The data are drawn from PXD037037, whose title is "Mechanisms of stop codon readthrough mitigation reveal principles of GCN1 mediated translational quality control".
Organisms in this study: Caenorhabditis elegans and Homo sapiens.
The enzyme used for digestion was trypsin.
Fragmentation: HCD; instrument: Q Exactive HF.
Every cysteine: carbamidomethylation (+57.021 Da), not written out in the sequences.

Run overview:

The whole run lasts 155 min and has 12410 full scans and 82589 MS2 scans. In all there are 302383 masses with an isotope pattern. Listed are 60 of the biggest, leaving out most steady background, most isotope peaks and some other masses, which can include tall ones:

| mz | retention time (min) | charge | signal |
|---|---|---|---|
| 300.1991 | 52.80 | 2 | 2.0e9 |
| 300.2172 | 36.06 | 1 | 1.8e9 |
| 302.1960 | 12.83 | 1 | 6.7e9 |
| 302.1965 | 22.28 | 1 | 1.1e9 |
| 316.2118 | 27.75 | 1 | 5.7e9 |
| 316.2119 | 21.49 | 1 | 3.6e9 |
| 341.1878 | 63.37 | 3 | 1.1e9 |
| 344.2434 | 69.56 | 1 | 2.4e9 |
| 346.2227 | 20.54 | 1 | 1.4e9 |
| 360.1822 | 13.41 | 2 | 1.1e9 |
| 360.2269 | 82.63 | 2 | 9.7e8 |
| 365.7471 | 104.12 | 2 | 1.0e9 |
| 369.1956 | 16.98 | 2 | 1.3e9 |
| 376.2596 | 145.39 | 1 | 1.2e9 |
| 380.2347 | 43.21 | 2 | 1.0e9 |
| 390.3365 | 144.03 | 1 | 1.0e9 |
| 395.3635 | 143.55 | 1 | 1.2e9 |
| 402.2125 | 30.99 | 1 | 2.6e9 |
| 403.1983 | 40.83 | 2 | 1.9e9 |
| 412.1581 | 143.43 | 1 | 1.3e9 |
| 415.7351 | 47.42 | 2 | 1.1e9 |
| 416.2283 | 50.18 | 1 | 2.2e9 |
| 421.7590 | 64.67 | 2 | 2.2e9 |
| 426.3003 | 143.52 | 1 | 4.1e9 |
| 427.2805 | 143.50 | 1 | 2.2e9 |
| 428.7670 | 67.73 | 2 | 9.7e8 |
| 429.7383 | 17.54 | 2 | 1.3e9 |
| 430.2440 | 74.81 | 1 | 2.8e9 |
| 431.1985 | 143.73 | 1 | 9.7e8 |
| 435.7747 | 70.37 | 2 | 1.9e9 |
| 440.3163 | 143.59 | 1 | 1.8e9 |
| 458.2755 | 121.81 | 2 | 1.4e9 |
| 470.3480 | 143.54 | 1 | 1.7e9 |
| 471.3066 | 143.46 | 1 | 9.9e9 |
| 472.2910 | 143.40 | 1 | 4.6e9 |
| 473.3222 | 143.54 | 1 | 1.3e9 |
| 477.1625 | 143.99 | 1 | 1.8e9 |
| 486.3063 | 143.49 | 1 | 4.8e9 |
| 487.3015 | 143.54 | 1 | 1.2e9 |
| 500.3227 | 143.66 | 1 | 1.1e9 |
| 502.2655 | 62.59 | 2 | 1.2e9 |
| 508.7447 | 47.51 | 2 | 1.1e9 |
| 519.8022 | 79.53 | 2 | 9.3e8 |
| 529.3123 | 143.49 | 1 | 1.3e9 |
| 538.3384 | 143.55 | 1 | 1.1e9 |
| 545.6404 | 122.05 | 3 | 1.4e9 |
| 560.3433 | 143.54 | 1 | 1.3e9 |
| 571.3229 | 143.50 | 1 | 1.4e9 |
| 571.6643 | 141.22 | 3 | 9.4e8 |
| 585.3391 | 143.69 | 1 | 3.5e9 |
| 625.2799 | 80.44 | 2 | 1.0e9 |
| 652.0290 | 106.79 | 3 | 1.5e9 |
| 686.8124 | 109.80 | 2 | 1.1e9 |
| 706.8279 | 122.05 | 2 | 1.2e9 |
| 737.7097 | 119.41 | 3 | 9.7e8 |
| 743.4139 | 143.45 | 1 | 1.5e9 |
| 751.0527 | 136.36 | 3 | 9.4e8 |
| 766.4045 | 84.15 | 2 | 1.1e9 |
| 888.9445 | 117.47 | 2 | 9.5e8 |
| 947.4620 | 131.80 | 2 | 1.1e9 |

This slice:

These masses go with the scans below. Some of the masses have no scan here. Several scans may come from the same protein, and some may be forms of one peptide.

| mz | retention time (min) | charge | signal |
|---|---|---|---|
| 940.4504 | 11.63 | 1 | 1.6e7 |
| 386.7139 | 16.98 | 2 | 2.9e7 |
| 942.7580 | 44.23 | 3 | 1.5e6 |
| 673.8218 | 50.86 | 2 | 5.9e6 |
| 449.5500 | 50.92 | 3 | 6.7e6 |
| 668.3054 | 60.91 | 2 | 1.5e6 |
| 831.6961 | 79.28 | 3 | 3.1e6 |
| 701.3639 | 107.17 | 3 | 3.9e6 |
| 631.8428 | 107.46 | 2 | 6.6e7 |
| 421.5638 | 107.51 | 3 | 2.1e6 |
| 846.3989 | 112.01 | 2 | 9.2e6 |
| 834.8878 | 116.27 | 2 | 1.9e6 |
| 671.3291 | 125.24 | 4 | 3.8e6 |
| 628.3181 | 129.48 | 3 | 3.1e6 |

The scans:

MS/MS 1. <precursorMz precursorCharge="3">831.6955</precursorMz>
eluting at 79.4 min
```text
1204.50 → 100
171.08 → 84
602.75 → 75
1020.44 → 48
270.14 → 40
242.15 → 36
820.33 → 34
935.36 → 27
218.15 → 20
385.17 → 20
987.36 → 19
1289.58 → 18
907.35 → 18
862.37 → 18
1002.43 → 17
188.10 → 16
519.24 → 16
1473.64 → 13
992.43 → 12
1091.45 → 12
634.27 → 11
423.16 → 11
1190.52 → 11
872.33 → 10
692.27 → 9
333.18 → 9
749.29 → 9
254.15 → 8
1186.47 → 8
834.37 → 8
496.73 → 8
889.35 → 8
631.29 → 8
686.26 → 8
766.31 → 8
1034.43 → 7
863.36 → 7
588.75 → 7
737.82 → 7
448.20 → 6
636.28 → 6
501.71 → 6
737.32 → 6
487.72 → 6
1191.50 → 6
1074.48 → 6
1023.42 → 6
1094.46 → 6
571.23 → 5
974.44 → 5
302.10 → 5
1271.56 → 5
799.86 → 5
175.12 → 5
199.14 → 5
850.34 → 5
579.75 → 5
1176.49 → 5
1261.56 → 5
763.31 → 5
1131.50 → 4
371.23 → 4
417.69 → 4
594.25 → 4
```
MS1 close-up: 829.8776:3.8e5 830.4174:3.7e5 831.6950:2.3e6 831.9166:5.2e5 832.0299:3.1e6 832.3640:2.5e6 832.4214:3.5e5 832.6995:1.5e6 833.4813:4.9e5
Hits: {"GTP(ox)GHDGPDGIP(ox)GVP(ox)GVDGEDADDAK": "tentative, 60%", "another sequence or form": "tentative, 40%"}
From: Cuticle collagen dpy-17 (dpy-17, Q20778), if the peptide is right
Peak labels:
```text
1204.50 → 100 <y12>
171.08 → 84 <int(P(ox)G)>
602.75 → 75 <y12^2>
1020.44 → 48 <b11>
270.14 → 40 <int(P(ox)GV)>
242.15 → 36 <unknown>
820.33 → 34 <y8>
935.36 → 27 <y9>
218.15 → 20 <y2>
385.17 → 20 <int(P(ox)GVD)>
987.36 → 19 <unknown>
1289.58 → 18 <b14>
907.35 → 18 <b10>
862.37 → 18 <unknown>
1002.43 → 17 <b11-H2O>
188.10 → 16 <unknown>
519.24 → 16 <y5>
1473.64 → 13 <y15>
992.43 → 12 <unknown>
1091.45 → 12 <y11>
634.27 → 11 <y6>
423.16 → 11 <int(P(ox)GHD)>
1190.52 → 11 <b13>
872.33 → 10 <unknown>
692.27 → 9 <unknown>
333.18 → 9 <y3>
749.29 → 9 <unknown>
254.15 → 8 <unknown>
1186.47 → 8 <unknown>
834.37 → 8 <unknown>
496.73 → 8 <unknown>
889.35 → 8 <b10-H2O>
631.29 → 8 <unknown>
686.26 → 8 <unknown>
766.31 → 8 <unknown>
1034.43 → 7 <y10>
863.36 → 7 <unknown>
588.75 → 7 <unknown>
737.82 → 7 <y15^2 M+1>
448.20 → 6 <unknown>
636.28 → 6 <b14-H2O^2>
501.71 → 6 <b11-H2O^2>
737.32 → 6 <y15^2>
487.72 → 6 <unknown>
1191.50 → 6 <unknown>
1074.48 → 6 <unknown>
1023.42 → 6 <unknown>
1094.46 → 6 <unknown>
571.23 → 5 <int(P(ox)GVDGE)>
974.44 → 5 <unknown>
302.10 → 5 <int(DGE)>
1271.56 → 5 <b14-H2O>
799.86 → 5 <unknown>
175.12 → 5 <unknown>
199.14 → 5 <unknown>
850.34 → 5 <b9>
579.75 → 5 <unknown>
1176.49 → 5 <unknown>
1261.56 → 5 <unknown>
763.31 → 5 <y7>
1131.50 → 4 <unknown>
371.23 → 4 <unknown>
417.69 → 4 <unknown>
594.25 → 4 <unknown>
```

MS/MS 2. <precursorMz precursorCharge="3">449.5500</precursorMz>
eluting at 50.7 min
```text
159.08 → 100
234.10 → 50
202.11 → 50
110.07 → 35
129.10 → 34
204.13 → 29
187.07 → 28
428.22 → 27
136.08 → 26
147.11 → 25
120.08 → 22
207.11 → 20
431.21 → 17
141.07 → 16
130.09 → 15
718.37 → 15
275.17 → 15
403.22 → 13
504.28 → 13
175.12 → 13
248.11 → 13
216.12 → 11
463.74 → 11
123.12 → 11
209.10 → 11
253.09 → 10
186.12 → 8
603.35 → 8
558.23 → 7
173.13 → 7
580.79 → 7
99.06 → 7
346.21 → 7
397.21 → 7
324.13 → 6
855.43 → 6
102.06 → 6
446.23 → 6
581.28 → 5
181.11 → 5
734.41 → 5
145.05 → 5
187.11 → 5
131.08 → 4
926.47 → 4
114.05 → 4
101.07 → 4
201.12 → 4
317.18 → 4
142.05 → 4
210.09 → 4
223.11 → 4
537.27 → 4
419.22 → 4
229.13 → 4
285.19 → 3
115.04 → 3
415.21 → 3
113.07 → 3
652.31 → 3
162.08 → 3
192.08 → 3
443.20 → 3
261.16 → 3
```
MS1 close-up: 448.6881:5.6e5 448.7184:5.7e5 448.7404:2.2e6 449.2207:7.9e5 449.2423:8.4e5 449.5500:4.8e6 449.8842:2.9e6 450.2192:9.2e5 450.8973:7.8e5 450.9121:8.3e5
Hits: {"DASFAHDVGTAAGK": "confident, 99%"}
From: V-type proton ATPase 116 kDa subunit a 3 (vha-6, G5EGP4)
Peak labels:
```text
159.08 → 100 <a2>
234.10 → 50 <unknown>
202.11 → 50 <unknown>
110.07 → 35 <H immonium>
129.10 → 34 <y1-H2O>
204.13 → 29 <y2>
187.07 → 28 <b2>
428.22 → 27 <y9^2>
136.08 → 26 <unknown>
147.11 → 25 <y1>
120.08 → 22 <F immonium>
207.11 → 20 <unknown>
431.21 → 17 <unknown>
141.07 → 16 <unknown>
130.09 → 15 <y1-NH3>
718.37 → 15 <y8>
275.17 → 15 <y3>
403.22 → 13 <unknown>
504.28 → 13 <y6>
175.12 → 13 <unknown>
248.11 → 13 <unknown>
216.12 → 11 <unknown>
463.74 → 11 <y10^2>
123.12 → 11 <unknown>
209.10 → 11 <int(AH)>
253.09 → 10 <int(HD)>
186.12 → 8 <y2-H2O>
603.35 → 8 <y7>
558.23 → 7 <unknown>
173.13 → 7 <unknown>
580.79 → 7 <y12^2>
99.06 → 7 <unknown>
346.21 → 7 <y4>
397.21 → 7 <unknown>
324.13 → 6 <int(AHD)>
855.43 → 6 <y9>
102.06 → 6 <unknown>
446.23 → 6 <unknown>
581.28 → 5 <unknown>
181.11 → 5 <int(AH-CO)>
734.41 → 5 <unknown>
145.05 → 5 <unknown>
187.11 → 5 <y2-NH3>
131.08 → 4 <unknown>
926.47 → 4 <y10>
114.05 → 4 <unknown>
101.07 → 4 <unknown>
201.12 → 4 <unknown>
317.18 → 4 <unknown>
142.05 → 4 <unknown>
210.09 → 4 <unknown>
223.11 → 4 <unknown>
537.27 → 4 <y11^2>
419.22 → 4 <y9-H2O^2>
229.13 → 4 <unknown>
285.19 → 3 <unknown>
115.04 → 3 <unknown>
415.21 → 3 <unknown>
113.07 → 3 <unknown>
652.31 → 3 <unknown>
162.08 → 3 <unknown>
192.08 → 3 <unknown>
443.20 → 3 <int(SFAH)>
261.16 → 3 <unknown>
```

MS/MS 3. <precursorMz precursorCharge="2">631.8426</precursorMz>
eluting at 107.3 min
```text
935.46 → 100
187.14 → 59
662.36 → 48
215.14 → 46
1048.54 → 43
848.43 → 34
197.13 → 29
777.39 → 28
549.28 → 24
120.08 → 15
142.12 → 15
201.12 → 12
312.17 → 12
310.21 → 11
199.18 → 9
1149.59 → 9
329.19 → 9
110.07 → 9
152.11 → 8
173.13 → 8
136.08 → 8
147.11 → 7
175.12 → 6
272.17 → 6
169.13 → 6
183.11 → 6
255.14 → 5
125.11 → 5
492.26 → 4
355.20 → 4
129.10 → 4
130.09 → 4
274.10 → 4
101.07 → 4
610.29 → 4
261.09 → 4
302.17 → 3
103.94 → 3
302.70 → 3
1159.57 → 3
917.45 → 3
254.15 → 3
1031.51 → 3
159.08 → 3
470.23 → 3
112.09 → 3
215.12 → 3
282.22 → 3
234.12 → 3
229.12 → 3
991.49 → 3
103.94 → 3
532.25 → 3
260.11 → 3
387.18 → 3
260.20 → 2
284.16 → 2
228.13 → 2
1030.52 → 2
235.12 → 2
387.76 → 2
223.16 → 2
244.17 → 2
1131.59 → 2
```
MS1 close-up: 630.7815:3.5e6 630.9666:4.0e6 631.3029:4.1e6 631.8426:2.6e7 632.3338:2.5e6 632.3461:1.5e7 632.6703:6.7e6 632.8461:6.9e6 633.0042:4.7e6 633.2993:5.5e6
Hits: {"LTISADLGYGPR": "confident, 99%"}
From: peptidylprolyl isomerase (FKBP-2, Q27462)
Peak labels:
```text
935.46 → 100 <y9>
187.14 → 59 <a2>
662.36 → 48 <y6>
215.14 → 46 <b2>
1048.54 → 43 <y10>
848.43 → 34 <y8>
197.13 → 29 <b2-H2O>
777.39 → 28 <y7>
549.28 → 24 <y5>
120.08 → 15 <unknown>
142.12 → 15 <unknown>
201.12 → 12 <int(IS)>
312.17 → 12 <y3-NH3>
310.21 → 11 <b3-H2O>
199.18 → 9 <unknown>
1149.59 → 9 <y11>
329.19 → 9 <y3>
110.07 → 9 <unknown>
152.11 → 8 <unknown>
173.13 → 8 <int(IS-CO)>
136.08 → 8 <Y immonium>
147.11 → 7 <unknown>
175.12 → 6 <y1>
272.17 → 6 <y2>
169.13 → 6 <unknown>
183.11 → 6 <int(IS-H2O)>
255.14 → 5 <y2-NH3>
125.11 → 5 <unknown>
492.26 → 4 <y4>
355.20 → 4 <unknown>
129.10 → 4 <unknown>
130.09 → 4 <unknown>
274.10 → 4 <int(SAD)>
101.07 → 4 <unknown>
610.29 → 4 <unknown>
261.09 → 4 <unknown>
302.17 → 3 <int(TIS)>
103.94 → 3 <unknown>
302.70 → 3 <unknown>
1159.57 → 3 <unknown>
917.45 → 3 <y9-H2O>
254.15 → 3 <unknown>
1031.51 → 3 <y10-NH3>
159.08 → 3 <int(SA)>
470.23 → 3 <unknown>
112.09 → 3 <R-NH3 immonium>
215.12 → 3 <unknown>
282.22 → 3 <unknown>
234.12 → 3 <unknown>
229.12 → 3 <int(DL)>
991.49 → 3 <unknown>
103.94 → 3 <unknown>
532.25 → 3 <y5-NH3>
260.11 → 3 <unknown>
387.18 → 3 <int(ISAD)>
260.20 → 2 <unknown>
284.16 → 2 <int(TIS-H2O)>
228.13 → 2 <unknown>
1030.52 → 2 <unknown>
235.12 → 2 <unknown>
387.76 → 2 <unknown>
223.16 → 2 <unknown>
244.17 → 2 <unknown>
1131.59 → 2 <y11-H2O>
```

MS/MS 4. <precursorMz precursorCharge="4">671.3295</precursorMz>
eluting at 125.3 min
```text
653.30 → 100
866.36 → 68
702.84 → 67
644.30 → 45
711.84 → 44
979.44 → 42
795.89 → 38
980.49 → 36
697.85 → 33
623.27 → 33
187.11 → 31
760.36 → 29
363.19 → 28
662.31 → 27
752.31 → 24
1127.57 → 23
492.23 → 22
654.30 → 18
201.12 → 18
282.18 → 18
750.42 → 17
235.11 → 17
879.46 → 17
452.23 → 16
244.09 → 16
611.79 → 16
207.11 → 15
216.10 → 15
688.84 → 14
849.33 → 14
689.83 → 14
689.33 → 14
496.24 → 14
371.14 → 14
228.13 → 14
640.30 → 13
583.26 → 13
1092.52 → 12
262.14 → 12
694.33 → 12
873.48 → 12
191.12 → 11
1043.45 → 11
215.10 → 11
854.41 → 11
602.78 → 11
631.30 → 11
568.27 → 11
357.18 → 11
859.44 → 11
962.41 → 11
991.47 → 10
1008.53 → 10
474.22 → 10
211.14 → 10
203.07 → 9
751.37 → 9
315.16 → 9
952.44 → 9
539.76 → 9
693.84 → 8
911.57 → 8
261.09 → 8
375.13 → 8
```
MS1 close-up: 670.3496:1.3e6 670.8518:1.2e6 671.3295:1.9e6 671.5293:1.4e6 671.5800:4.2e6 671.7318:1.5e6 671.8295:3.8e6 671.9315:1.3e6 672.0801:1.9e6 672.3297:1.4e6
Hits: {"NSLHMGTIHSGSTVPAILNEMETDK": "confident, 99%"}
From: V-type proton ATPase 116 kDa subunit a 3 (vha-6, G5EGP4)
Peak labels:
```text
653.30 → 100 <b13-H2O^2>
866.36 → 68 <y7>
702.84 → 67 <b14-H2O^2>
644.30 → 45 <unknown>
711.84 → 44 <b14^2>
979.44 → 42 <y8>
795.89 → 38 <b16^2>
980.49 → 36 <unknown>
697.85 → 33 <unknown>
623.27 → 33 <y5>
187.11 → 31 <unknown>
760.36 → 29 <b15^2>
363.19 → 28 <y3>
662.31 → 27 <b13^2>
752.31 → 24 <y6>
1127.57 → 23 <unknown>
492.23 → 22 <y4>
654.30 → 18 <unknown>
201.12 → 18 <int(SL)>
282.18 → 18 <int(PAI)>
750.42 → 17 <unknown>
235.11 → 17 <unknown>
879.46 → 17 <unknown>
452.23 → 16 <b4>
244.09 → 16 <int(NE)>
611.79 → 16 <b12^2>
207.11 → 15 <unknown>
216.10 → 15 <int(NE-CO)>
688.84 → 14 <unknown>
849.33 → 14 <y7-NH3>
689.83 → 14 <unknown>
689.33 → 14 <unknown>
496.24 → 14 <b9^2>
371.14 → 14 <unknown>
228.13 → 14 <int(LN)>
640.30 → 13 <b6>
583.26 → 13 <b5>
1092.52 → 12 <y9>
262.14 → 12 <y2>
694.33 → 12 <unknown>
873.48 → 12 <unknown>
191.12 → 11 <unknown>
1043.45 → 11 <unknown>
215.10 → 11 <unknown>
854.41 → 11 <b8>
602.78 → 11 <b12-H2O^2>
631.30 → 11 <unknown>
568.27 → 11 <b11^2>
357.18 → 11 <int(LNE)>
859.44 → 11 <unknown>
962.41 → 11 <y8-NH3>
991.47 → 10 <b9>
1008.53 → 10 <unknown>
474.22 → 10 <y4-H2O>
211.14 → 10 <unknown>
203.07 → 9 <unknown>
751.37 → 9 <b15-H2O^2>
315.16 → 9 <b3>
952.44 → 9 <unknown>
539.76 → 9 <b10^2>
693.84 → 8 <unknown>
911.57 → 8 <unknown>
261.09 → 8 <int(EM)>
375.13 → 8 <int(NEM)>
```

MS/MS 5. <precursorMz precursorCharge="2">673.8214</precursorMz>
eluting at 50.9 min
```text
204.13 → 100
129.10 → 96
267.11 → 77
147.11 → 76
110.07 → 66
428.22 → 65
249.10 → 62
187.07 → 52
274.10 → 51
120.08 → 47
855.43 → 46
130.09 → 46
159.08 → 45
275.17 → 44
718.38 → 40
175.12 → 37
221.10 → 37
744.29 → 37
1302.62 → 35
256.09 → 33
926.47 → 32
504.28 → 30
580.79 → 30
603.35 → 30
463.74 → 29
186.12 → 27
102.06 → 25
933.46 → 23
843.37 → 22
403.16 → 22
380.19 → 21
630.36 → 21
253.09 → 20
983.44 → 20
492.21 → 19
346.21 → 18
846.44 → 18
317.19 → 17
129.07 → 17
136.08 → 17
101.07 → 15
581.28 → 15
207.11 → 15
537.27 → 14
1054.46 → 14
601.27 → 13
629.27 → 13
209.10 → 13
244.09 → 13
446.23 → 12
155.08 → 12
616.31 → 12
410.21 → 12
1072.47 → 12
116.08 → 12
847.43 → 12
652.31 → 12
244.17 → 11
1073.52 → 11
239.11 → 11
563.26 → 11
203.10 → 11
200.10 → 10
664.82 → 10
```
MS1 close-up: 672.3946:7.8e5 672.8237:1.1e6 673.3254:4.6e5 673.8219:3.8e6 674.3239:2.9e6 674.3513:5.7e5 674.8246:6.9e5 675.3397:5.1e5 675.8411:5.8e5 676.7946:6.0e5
Same neutral mass as scan 2, at another charge and at about the same time. Recurring here: scan 2's y7, y8, y9, y9^2, y10, y10^2, y11^2 and y12^2.
Hits: {"DASFAHDVGTAAGK": "confident, 99%"}
From: V-type proton ATPase 116 kDa subunit a 3 (vha-6, G5EGP4)
Peak labels:
```text
204.13 → 100 <y2>
129.10 → 96 <y1-H2O>
267.11 → 77 <unknown>
147.11 → 76 <y1>
110.07 → 66 <H immonium>
428.22 → 65 <y9^2>
249.10 → 62 <unknown>
187.07 → 52 <b2>
274.10 → 51 <b3>
120.08 → 47 <F immonium>
855.43 → 46 <y9>
130.09 → 46 <y1-NH3>
159.08 → 45 <a2>
275.17 → 44 <y3>
718.38 → 40 <y8>
175.12 → 37 <unknown>
221.10 → 37 <unknown>
744.29 → 37 <b7>
1302.62 → 35 <unknown>
256.09 → 33 <b3-H2O>
926.47 → 32 <y10>
504.28 → 30 <y6>
580.79 → 30 <y12^2>
603.35 → 30 <y7>
463.74 → 29 <y10^2>
186.12 → 27 <y2-H2O>
102.06 → 25 <unknown>
933.46 → 23 <unknown>
843.37 → 22 <b8>
403.16 → 22 <b4-H2O>
380.19 → 21 <unknown>
630.36 → 21 <unknown>
253.09 → 20 <int(HD)>
983.44 → 20 <unknown>
492.21 → 19 <b5>
346.21 → 18 <y4>
846.44 → 18 <unknown>
317.19 → 17 <unknown>
129.07 → 17 <int(AG)>
136.08 → 17 <unknown>
101.07 → 15 <int(AG-CO)>
581.28 → 15 <unknown>
207.11 → 15 <unknown>
537.27 → 14 <y11^2>
1054.46 → 14 <b11-H2O>
601.27 → 13 <a6>
629.27 → 13 <b6>
209.10 → 13 <int(AH)>
244.09 → 13 <unknown>
446.23 → 12 <unknown>
155.08 → 12 <unknown>
616.31 → 12 <y13^2>
410.21 → 12 <unknown>
1072.47 → 12 <b11>
116.08 → 12 <unknown>
847.43 → 12 <unknown>
652.31 → 12 <unknown>
244.17 → 11 <unknown>
1073.52 → 11 <unknown>
239.11 → 11 <unknown>
563.26 → 11 <unknown>
203.10 → 11 <unknown>
200.10 → 10 <int(AAG)>
664.82 → 10 <parent-H2O^2>
```

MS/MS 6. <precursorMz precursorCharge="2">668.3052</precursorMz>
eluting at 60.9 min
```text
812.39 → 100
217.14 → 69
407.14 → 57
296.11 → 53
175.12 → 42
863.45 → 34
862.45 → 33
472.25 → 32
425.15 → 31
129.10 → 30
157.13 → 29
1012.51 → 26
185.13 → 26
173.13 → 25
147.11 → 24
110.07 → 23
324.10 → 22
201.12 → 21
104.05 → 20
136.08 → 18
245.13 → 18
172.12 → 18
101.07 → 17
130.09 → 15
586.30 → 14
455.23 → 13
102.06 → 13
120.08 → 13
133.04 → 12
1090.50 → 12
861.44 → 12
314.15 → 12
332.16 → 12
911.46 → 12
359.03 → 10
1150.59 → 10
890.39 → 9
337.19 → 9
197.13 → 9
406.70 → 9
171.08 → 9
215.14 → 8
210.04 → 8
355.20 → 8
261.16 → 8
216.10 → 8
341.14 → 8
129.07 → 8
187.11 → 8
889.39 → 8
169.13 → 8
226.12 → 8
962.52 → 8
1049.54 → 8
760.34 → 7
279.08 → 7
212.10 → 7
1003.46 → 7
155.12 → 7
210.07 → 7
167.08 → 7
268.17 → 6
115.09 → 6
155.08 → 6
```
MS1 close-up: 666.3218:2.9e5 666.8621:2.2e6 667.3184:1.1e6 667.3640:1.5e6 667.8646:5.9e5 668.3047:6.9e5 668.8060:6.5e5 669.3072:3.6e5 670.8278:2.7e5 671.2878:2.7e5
Hits: {"CYTVPENPAER": "confident, 99%"}
From: V-type proton ATPase 116 kDa subunit a 3 (vha-6, G5EGP4)
Peak labels:
```text
812.39 → 100 <y7>
217.14 → 69 <unknown>
407.14 → 57 <b3-H2O>
296.11 → 53 <a2>
175.12 → 42 <y1>
863.45 → 34 <unknown>
862.45 → 33 <unknown>
472.25 → 32 <y4>
425.15 → 31 <b3>
129.10 → 30 <unknown>
157.13 → 29 <unknown>
1012.51 → 26 <y9>
185.13 → 26 <unknown>
173.13 → 25 <unknown>
147.11 → 24 <unknown>
110.07 → 23 <unknown>
324.10 → 22 <b2>
201.12 → 21 <unknown>
104.05 → 20 <unknown>
136.08 → 18 <Y immonium>
245.13 → 18 <unknown>
172.12 → 18 <unknown>
101.07 → 17 <unknown>
130.09 → 15 <unknown>
586.30 → 14 <y5>
455.23 → 13 <y4-NH3>
102.06 → 13 <E immonium>
120.08 → 13 <unknown>
133.04 → 12 <a1>
1090.50 → 12 <unknown>
861.44 → 12 <unknown>
314.15 → 12 <unknown>
332.16 → 12 <unknown>
911.46 → 12 <y8>
359.03 → 10 <unknown>
1150.59 → 10 <unknown>
890.39 → 9 <unknown>
337.19 → 9 <unknown>
197.13 → 9 <unknown>
406.70 → 9 <y7^2>
171.08 → 9 <unknown>
215.14 → 8 <unknown>
210.04 → 8 <unknown>
355.20 → 8 <unknown>
261.16 → 8 <unknown>
216.10 → 8 <unknown>
341.14 → 8 <int(PEN)>
129.07 → 8 <unknown>
187.11 → 8 <unknown>
889.39 → 8 <unknown>
169.13 → 8 <unknown>
226.12 → 8 <unknown>
962.52 → 8 <unknown>
1049.54 → 8 <unknown>
760.34 → 7 <unknown>
279.08 → 7 <unknown>
212.10 → 7 <unknown>
1003.46 → 7 <unknown>
155.12 → 7 <unknown>
210.07 → 7 <unknown>
167.08 → 7 <unknown>
268.17 → 6 <unknown>
115.09 → 6 <unknown>
155.08 → 6 <unknown>
```

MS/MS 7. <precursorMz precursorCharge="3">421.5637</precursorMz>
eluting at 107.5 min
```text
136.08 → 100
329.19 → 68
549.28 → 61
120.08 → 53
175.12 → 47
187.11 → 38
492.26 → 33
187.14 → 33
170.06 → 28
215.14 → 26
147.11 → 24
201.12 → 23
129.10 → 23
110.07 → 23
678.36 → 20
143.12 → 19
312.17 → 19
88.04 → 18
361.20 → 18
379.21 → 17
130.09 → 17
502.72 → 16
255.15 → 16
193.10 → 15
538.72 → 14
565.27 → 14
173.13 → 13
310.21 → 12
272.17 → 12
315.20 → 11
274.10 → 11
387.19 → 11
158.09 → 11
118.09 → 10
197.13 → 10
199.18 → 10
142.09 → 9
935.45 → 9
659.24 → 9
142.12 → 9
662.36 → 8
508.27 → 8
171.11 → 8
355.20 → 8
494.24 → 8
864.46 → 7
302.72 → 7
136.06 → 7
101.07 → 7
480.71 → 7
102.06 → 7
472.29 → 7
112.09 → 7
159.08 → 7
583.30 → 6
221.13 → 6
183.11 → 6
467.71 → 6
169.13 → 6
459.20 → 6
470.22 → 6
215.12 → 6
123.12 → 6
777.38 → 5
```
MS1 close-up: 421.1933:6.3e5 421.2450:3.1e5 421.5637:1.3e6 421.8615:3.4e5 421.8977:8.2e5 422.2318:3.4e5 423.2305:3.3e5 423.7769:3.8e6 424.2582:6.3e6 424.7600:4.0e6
Same neutral mass as scan 3, in a different charge state and at about the same time. Shared peaks include scan 3's y1, y2, y3, y4, y5, y6, y7 and y9.
Hits: {"LTISADLGYGPR": "confident, 99%"}
From: peptidylprolyl isomerase (FKBP-2, Q27462)
Peak labels:
```text
136.08 → 100 <Y immonium>
329.19 → 68 <y3>
549.28 → 61 <y5>
120.08 → 53 <unknown>
175.12 → 47 <y1>
187.11 → 38 <unknown>
492.26 → 33 <y4>
187.14 → 33 <a2>
170.06 → 28 <unknown>
215.14 → 26 <b2>
147.11 → 24 <unknown>
201.12 → 23 <int(IS)>
129.10 → 23 <unknown>
110.07 → 23 <unknown>
678.36 → 20 <unknown>
143.12 → 19 <int(LG-CO)>
312.17 → 19 <y3-NH3>
88.04 → 18 <D immonium>
361.20 → 18 <unknown>
379.21 → 17 <unknown>
130.09 → 17 <unknown>
502.72 → 16 <unknown>
255.15 → 16 <y2-NH3>
193.10 → 15 <unknown>
538.72 → 14 <unknown>
565.27 → 14 <unknown>
173.13 → 13 <int(IS-CO)>
310.21 → 12 <b3-H2O>
272.17 → 12 <y2>
315.20 → 11 <unknown>
274.10 → 11 <int(SAD)>
387.19 → 11 <int(ISAD)>
158.09 → 11 <y1-NH3>
118.09 → 10 <unknown>
197.13 → 10 <b2-H2O>
199.18 → 10 <unknown>
142.09 → 9 <unknown>
935.45 → 9 <y9>
659.24 → 9 <unknown>
142.12 → 9 <unknown>
662.36 → 8 <y6>
508.27 → 8 <unknown>
171.11 → 8 <int(LG)>
355.20 → 8 <unknown>
494.24 → 8 <unknown>
864.46 → 7 <unknown>
302.72 → 7 <unknown>
136.06 → 7 <unknown>
101.07 → 7 <unknown>
480.71 → 7 <unknown>
102.06 → 7 <unknown>
472.29 → 7 <unknown>
112.09 → 7 <R-NH3 immonium>
159.08 → 7 <int(SA)>
583.30 → 6 <b6-H2O>
221.13 → 6 <unknown>
183.11 → 6 <int(IS-H2O)>
467.71 → 6 <unknown>
169.13 → 6 <unknown>
459.20 → 6 <unknown>
470.22 → 6 <unknown>
215.12 → 6 <unknown>
123.12 → 6 <unknown>
777.38 → 5 <y7>
```

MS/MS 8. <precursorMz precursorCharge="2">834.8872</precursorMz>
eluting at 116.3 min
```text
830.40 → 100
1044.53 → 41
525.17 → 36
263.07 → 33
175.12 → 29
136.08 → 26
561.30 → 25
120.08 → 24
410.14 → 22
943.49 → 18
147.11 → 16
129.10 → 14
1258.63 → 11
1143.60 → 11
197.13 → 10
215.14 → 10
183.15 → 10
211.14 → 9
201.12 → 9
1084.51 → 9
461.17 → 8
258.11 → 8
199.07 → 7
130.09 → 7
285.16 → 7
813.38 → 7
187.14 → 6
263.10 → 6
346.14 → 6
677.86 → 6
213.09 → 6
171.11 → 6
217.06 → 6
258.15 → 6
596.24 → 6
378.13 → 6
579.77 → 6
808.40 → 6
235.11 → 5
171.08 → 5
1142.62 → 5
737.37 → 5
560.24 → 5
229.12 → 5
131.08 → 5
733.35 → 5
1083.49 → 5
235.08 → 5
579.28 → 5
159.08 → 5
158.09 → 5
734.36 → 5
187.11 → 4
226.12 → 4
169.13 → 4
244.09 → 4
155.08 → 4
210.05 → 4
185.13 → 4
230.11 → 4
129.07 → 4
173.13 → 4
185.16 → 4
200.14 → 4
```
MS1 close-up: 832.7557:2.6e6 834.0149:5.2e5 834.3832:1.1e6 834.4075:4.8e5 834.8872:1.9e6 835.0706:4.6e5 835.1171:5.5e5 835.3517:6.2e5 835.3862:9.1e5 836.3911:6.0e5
Hits: {"M(ox)DFDVTLPGDSAVER via the M+1 peak": "confident, 99%"}
From: a variant or close relative of Protein argonaute-1 (alg-2, O16720)
Peak labels:
```text
830.40 → 100 <y8>
1044.53 → 41 <y10>
525.17 → 36 <b4>
263.07 → 33 <b2>
175.12 → 29 <y1>
136.08 → 26 <unknown>
561.30 → 25 <y5>
120.08 → 24 <F immonium>
410.14 → 22 <b3>
943.49 → 18 <y9>
147.11 → 16 <unknown>
129.10 → 14 <unknown>
1258.63 → 11 <y12>
1143.60 → 11 <y11>
197.13 → 10 <int(TL-H2O)>
215.14 → 10 <int(TL)>
183.15 → 10 <int(LP-CO)>
211.14 → 9 <int(LP)>
201.12 → 9 <int(VT)>
1084.51 → 9 <unknown>
461.17 → 8 <b4-CH4SO>
258.11 → 8 <unknown>
199.07 → 7 <b2-CH4SO>
130.09 → 7 <unknown>
285.16 → 7 <unknown>
813.38 → 7 <y8-NH3>
187.14 → 6 <int(TL-CO)>
263.10 → 6 <int(DF)>
346.14 → 6 <b3-CH4SO>
677.86 → 6 <unknown>
213.09 → 6 <unknown>
171.11 → 6 <int(AV)>
217.06 → 6 <unknown>
258.15 → 6 <int(SAV)>
596.24 → 6 <unknown>
378.13 → 6 <int(DFD)>
579.77 → 6 <unknown>
808.40 → 6 <unknown>
235.11 → 5 <int(DF-CO)>
171.08 → 5 <unknown>
1142.62 → 5 <unknown>
737.37 → 5 <unknown>
560.24 → 5 <b5-CH4SO>
229.12 → 5 <int(VE)>
131.08 → 5 <int(SA-CO)>
733.35 → 5 <y7>
1083.49 → 5 <unknown>
235.08 → 5 <a2>
579.28 → 5 <unknown>
159.08 → 5 <int(SA)>
158.09 → 5 <y1-NH3>
734.36 → 5 <unknown>
187.11 → 4 <unknown>
226.12 → 4 <unknown>
169.13 → 4 <unknown>
244.09 → 4 <unknown>
155.08 → 4 <int(PG)>
210.05 → 4 <unknown>
185.13 → 4 <unknown>
230.11 → 4 <unknown>
129.07 → 4 <unknown>
173.13 → 4 <int(VT-CO)>
185.16 → 4 <unknown>
200.14 → 4 <unknown>
```

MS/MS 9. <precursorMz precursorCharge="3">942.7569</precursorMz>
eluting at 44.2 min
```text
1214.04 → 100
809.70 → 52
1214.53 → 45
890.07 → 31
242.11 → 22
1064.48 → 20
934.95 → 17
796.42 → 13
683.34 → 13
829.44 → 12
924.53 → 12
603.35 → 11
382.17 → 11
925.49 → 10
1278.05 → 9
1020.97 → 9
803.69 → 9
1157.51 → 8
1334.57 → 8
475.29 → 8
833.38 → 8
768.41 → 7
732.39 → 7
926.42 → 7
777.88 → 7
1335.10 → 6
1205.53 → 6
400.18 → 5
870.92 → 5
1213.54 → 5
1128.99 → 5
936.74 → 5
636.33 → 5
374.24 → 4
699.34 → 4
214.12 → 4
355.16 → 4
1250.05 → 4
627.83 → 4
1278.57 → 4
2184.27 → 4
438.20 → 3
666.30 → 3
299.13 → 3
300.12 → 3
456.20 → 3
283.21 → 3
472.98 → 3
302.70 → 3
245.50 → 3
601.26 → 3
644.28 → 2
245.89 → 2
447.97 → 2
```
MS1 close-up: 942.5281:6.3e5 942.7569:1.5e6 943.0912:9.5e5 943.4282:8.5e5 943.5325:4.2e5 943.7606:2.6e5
Hits: {"GTP(ox)GAP(ox)GESGDQGEQGDRGATGIAGPP(ox)GER": "doubtful, 35%", "another sequence or form": "leaning, 65%"}
From: Cuticle collagen dpy-17 (dpy-17, Q20778), if the peptide is right
Peak labels:
```text
1214.04 → 100 <y25^2>
809.70 → 52 <unknown>
1214.53 → 45 <unknown>
890.07 → 31 <y28^3>
242.11 → 22 <int(P(ox)GA)>
1064.48 → 20 <b23^2>
934.95 → 17 <y19^2>
796.42 → 13 <unknown>
683.34 → 13 <unknown>
829.44 → 12 <unknown>
924.53 → 12 <unknown>
603.35 → 11 <unknown>
382.17 → 11 <b5-H2O>
925.49 → 10 <unknown>
1278.05 → 9 <y27^2>
1020.97 → 9 <y21^2>
803.69 → 9 <unknown>
1157.51 → 8 <y24^2>
1334.57 → 8 <y28^2>
475.29 → 8 <unknown>
833.38 → 8 <unknown>
768.41 → 7 <unknown>
732.39 → 7 <unknown>
926.42 → 7 <y19-NH3^2>
777.88 → 7 <y16^2>
1335.10 → 6 <unknown>
1205.53 → 6 <y25-NH3^2>
400.18 → 5 <b5>
870.92 → 5 <y18^2>
1213.54 → 5 <unknown>
1128.99 → 5 <y23^2>
936.74 → 5 <parent-H2O^3>
636.33 → 5 <unknown>
374.24 → 4 <unknown>
699.34 → 4 <y7>
214.12 → 4 <unknown>
355.16 → 4 <int(P(ox)GAP(ox))>
1250.05 → 4 <unknown>
627.83 → 4 <y13^2>
1278.57 → 4 <unknown>
2184.27 → 4 <unknown>
438.20 → 3 <unknown>
666.30 → 3 <unknown>
299.13 → 3 <int(GAP(ox)G)>
300.12 → 3 <int(P(ox)GE)>
456.20 → 3 <unknown>
283.21 → 3 <unknown>
472.98 → 3 <unknown>
302.70 → 3 <unknown>
245.50 → 3 <unknown>
601.26 → 3 <unknown>
644.28 → 2 <unknown>
245.89 → 2 <unknown>
447.97 → 2 <unknown>
```

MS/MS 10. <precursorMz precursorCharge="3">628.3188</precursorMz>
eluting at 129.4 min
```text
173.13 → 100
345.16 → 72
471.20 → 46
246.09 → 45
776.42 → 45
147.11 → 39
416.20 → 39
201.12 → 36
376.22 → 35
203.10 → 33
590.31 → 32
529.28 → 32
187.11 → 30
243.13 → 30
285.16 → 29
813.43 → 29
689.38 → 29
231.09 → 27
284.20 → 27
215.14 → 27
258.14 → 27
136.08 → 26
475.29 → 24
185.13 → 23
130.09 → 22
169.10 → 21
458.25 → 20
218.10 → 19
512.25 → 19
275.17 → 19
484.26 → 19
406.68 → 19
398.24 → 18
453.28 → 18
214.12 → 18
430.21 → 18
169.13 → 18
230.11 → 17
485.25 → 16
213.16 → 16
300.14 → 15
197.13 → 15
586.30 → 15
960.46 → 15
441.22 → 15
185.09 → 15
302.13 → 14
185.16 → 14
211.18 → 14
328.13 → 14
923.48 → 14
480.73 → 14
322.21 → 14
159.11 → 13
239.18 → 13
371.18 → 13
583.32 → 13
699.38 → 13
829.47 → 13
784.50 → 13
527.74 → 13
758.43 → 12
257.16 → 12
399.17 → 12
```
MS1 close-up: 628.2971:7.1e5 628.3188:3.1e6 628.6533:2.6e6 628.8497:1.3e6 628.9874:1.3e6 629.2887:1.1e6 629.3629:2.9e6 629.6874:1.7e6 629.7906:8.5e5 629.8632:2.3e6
Hits: {"SIFHTLNM(ox)FSVDVTQK": "confident, 99%"}
From: V-type proton ATPase 116 kDa subunit a 3 (vha-6, G5EGP4)
Peak labels:
```text
173.13 → 100 <a2>
345.16 → 72 <unknown>
471.20 → 46 <unknown>
246.09 → 45 <unknown>
776.42 → 45 <y7>
147.11 → 39 <y1>
416.20 → 39 <unknown>
201.12 → 36 <b2>
376.22 → 35 <y3>
203.10 → 33 <unknown>
590.31 → 32 <y5>
529.28 → 32 <unknown>
187.11 → 30 <unknown>
243.13 → 30 <unknown>
285.16 → 29 <unknown>
813.43 → 29 <b7>
689.38 → 29 <y6>
231.09 → 27 <unknown>
284.20 → 27 <unknown>
215.14 → 27 <unknown>
258.14 → 27 <y2-NH3>
136.08 → 26 <unknown>
475.29 → 24 <y4>
185.13 → 23 <unknown>
130.09 → 22 <y1-NH3>
169.10 → 21 <unknown>
458.25 → 20 <unknown>
218.10 → 19 <unknown>
512.25 → 19 <unknown>
275.17 → 19 <y2>
484.26 → 19 <unknown>
406.68 → 19 <unknown>
398.24 → 18 <unknown>
453.28 → 18 <unknown>
214.12 → 18 <unknown>
430.21 → 18 <unknown>
169.13 → 18 <unknown>
230.11 → 17 <unknown>
485.25 → 16 <b4>
213.16 → 16 <unknown>
300.14 → 15 <unknown>
197.13 → 15 <unknown>
586.30 → 15 <b5>
960.46 → 15 <b8>
441.22 → 15 <unknown>
185.09 → 15 <unknown>
302.13 → 14 <int(SVD)>
185.16 → 14 <unknown>
211.18 → 14 <unknown>
328.13 → 14 <unknown>
923.48 → 14 <y8>
480.73 → 14 <b8^2>
322.21 → 14 <unknown>
159.11 → 13 <unknown>
239.18 → 13 <unknown>
371.18 → 13 <unknown>
583.32 → 13 <unknown>
699.38 → 13 <b6>
829.47 → 13 <unknown>
784.50 → 13 <unknown>
527.74 → 13 <unknown>
758.43 → 12 <unknown>
257.16 → 12 <y2-H2O>
399.17 → 12 <unknown>
```

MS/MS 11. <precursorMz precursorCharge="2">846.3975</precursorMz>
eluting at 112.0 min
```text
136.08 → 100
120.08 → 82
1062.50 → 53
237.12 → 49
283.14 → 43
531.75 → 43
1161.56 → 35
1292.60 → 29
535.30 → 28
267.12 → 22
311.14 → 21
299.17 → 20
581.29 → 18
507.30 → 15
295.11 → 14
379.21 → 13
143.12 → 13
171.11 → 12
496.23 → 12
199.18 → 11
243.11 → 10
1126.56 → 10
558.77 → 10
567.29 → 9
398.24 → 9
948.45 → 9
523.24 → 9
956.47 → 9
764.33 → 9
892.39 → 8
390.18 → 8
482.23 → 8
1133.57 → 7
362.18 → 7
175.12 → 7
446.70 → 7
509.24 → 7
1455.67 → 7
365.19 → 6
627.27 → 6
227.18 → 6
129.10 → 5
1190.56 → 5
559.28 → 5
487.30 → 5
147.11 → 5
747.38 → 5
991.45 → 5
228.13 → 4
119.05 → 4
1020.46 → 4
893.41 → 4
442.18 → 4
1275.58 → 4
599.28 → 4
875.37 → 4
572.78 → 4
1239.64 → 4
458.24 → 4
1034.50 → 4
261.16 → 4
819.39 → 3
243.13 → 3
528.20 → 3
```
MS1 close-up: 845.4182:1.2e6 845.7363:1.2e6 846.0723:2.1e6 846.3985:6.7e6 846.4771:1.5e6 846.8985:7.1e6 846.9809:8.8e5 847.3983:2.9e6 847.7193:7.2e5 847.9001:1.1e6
Hits: {"AVQVHPDSNNVMYFA": "confident, 99%"}
From: Protein argonaute-1 (alg-2, O16720)
Peak labels:
```text
136.08 → 100 <Y immonium>
120.08 → 82 <F immonium>
1062.50 → 53 <b10>
237.12 → 49 <y2>
283.14 → 43 <int(YF-CO)>
531.75 → 43 <b10^2>
1161.56 → 35 <b11>
1292.60 → 29 <b12>
535.30 → 28 <b5>
267.12 → 22 <int(MY-CO)>
311.14 → 21 <int(YF)>
299.17 → 20 <b3>
581.29 → 18 <b11^2>
507.30 → 15 <a5>
295.11 → 14 <int(MY)>
379.21 → 13 <unknown>
143.12 → 13 <a2>
171.11 → 12 <b2>
496.23 → 12 <unknown>
199.18 → 11 <unknown>
243.11 → 10 <unknown>
1126.56 → 10 <unknown>
558.77 → 10 <unknown>
567.29 → 9 <unknown>
398.24 → 9 <b4>
948.45 → 9 <b9>
523.24 → 9 <b10-NH3^2>
956.47 → 9 <unknown>
764.33 → 9 <unknown>
892.39 → 8 <unknown>
390.18 → 8 <unknown>
482.23 → 8 <unknown>
1133.57 → 7 <a11>
362.18 → 7 <unknown>
175.12 → 7 <unknown>
446.70 → 7 <unknown>
509.24 → 7 <unknown>
1455.67 → 7 <b13>
365.19 → 6 <b7-H2O^2>
627.27 → 6 <int(PDSNNV)>
227.18 → 6 <unknown>
129.10 → 5 <unknown>
1190.56 → 5 <unknown>
559.28 → 5 <unknown>
487.30 → 5 <unknown>
147.11 → 5 <unknown>
747.38 → 5 <b7>
991.45 → 5 <unknown>
228.13 → 4 <int(VQ)>
119.05 → 4 <unknown>
1020.46 → 4 <unknown>
893.41 → 4 <unknown>
442.18 → 4 <int(MYF)>
1275.58 → 4 <b12-NH3>
599.28 → 4 <unknown>
875.37 → 4 <unknown>
572.78 → 4 <b11-NH3^2>
1239.64 → 4 <unknown>
458.24 → 4 <unknown>
1034.50 → 4 <a10>
261.16 → 4 <unknown>
819.39 → 3 <unknown>
243.13 → 3 <unknown>
528.20 → 3 <int(PDSNN)>
```

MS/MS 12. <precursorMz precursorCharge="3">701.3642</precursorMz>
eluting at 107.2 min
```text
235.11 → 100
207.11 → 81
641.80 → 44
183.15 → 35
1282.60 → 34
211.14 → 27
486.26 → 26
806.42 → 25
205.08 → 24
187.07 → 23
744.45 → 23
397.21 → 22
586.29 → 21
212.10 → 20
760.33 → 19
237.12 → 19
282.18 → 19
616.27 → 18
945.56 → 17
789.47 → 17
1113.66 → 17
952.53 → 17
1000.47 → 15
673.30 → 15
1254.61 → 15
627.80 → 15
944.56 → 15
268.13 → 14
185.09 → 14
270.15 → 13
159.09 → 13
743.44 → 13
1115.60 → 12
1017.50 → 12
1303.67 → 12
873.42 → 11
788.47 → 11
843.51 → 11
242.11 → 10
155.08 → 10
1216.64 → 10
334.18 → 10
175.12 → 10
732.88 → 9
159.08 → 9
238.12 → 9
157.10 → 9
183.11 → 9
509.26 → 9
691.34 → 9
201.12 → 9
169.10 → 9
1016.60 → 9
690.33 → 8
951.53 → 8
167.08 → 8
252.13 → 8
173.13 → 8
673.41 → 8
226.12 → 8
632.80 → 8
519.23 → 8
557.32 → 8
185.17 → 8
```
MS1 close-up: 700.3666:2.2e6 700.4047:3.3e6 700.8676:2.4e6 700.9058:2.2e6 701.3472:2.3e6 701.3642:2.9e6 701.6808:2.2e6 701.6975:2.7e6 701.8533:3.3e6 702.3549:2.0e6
Hits: unidentified

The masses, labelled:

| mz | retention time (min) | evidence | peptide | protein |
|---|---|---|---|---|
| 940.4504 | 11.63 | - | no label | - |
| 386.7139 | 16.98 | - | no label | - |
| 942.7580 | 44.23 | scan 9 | GTP(ox)GAP(ox)GESGDQGEQGDRGATGIAGPP(ox)GER (only a guess) | dpy-17, if the peptide is right |
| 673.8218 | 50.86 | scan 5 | DASFAHDVGTAAGK | vha-6 |
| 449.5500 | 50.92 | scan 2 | DASFAHDVGTAAGK | vha-6 |
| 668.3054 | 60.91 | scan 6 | CYTVPENPAER | vha-6 |
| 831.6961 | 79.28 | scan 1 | GTP(ox)GHDGPDGIP(ox)GVP(ox)GVDGEDADDAK (uncertain) | dpy-17, if the peptide is right |
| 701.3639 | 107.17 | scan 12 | no label | - |
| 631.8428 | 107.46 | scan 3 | LTISADLGYGPR | FKBP-2 |
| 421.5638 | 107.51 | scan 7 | LTISADLGYGPR | FKBP-2 |
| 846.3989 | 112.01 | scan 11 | AVQVHPDSNNVMYFA | alg-2 |
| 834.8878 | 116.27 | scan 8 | M(ox)DFDVTLPGDSAVER via the M+1 peak | a variant or close relative of alg-2 |
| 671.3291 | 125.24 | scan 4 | NSLHMGTIHSGSTVPAILNEMETDK | vha-6 |
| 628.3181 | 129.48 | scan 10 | SIFHTLNM(ox)FSVDVTQK | vha-6 |

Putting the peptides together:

- Scans 2, 4, 5, 6 and 10: 4 peptides of V-type proton ATPase 116 kDa subunit a 3 (vha-6, G5EGP4). These scans cover residues 255-265, 313-328, 346-370 and 648-661 of its 865 residues.
- Scans 8 and 11: 2 peptides of Protein argonaute-1 (alg-2, O16720) or of its close relatives.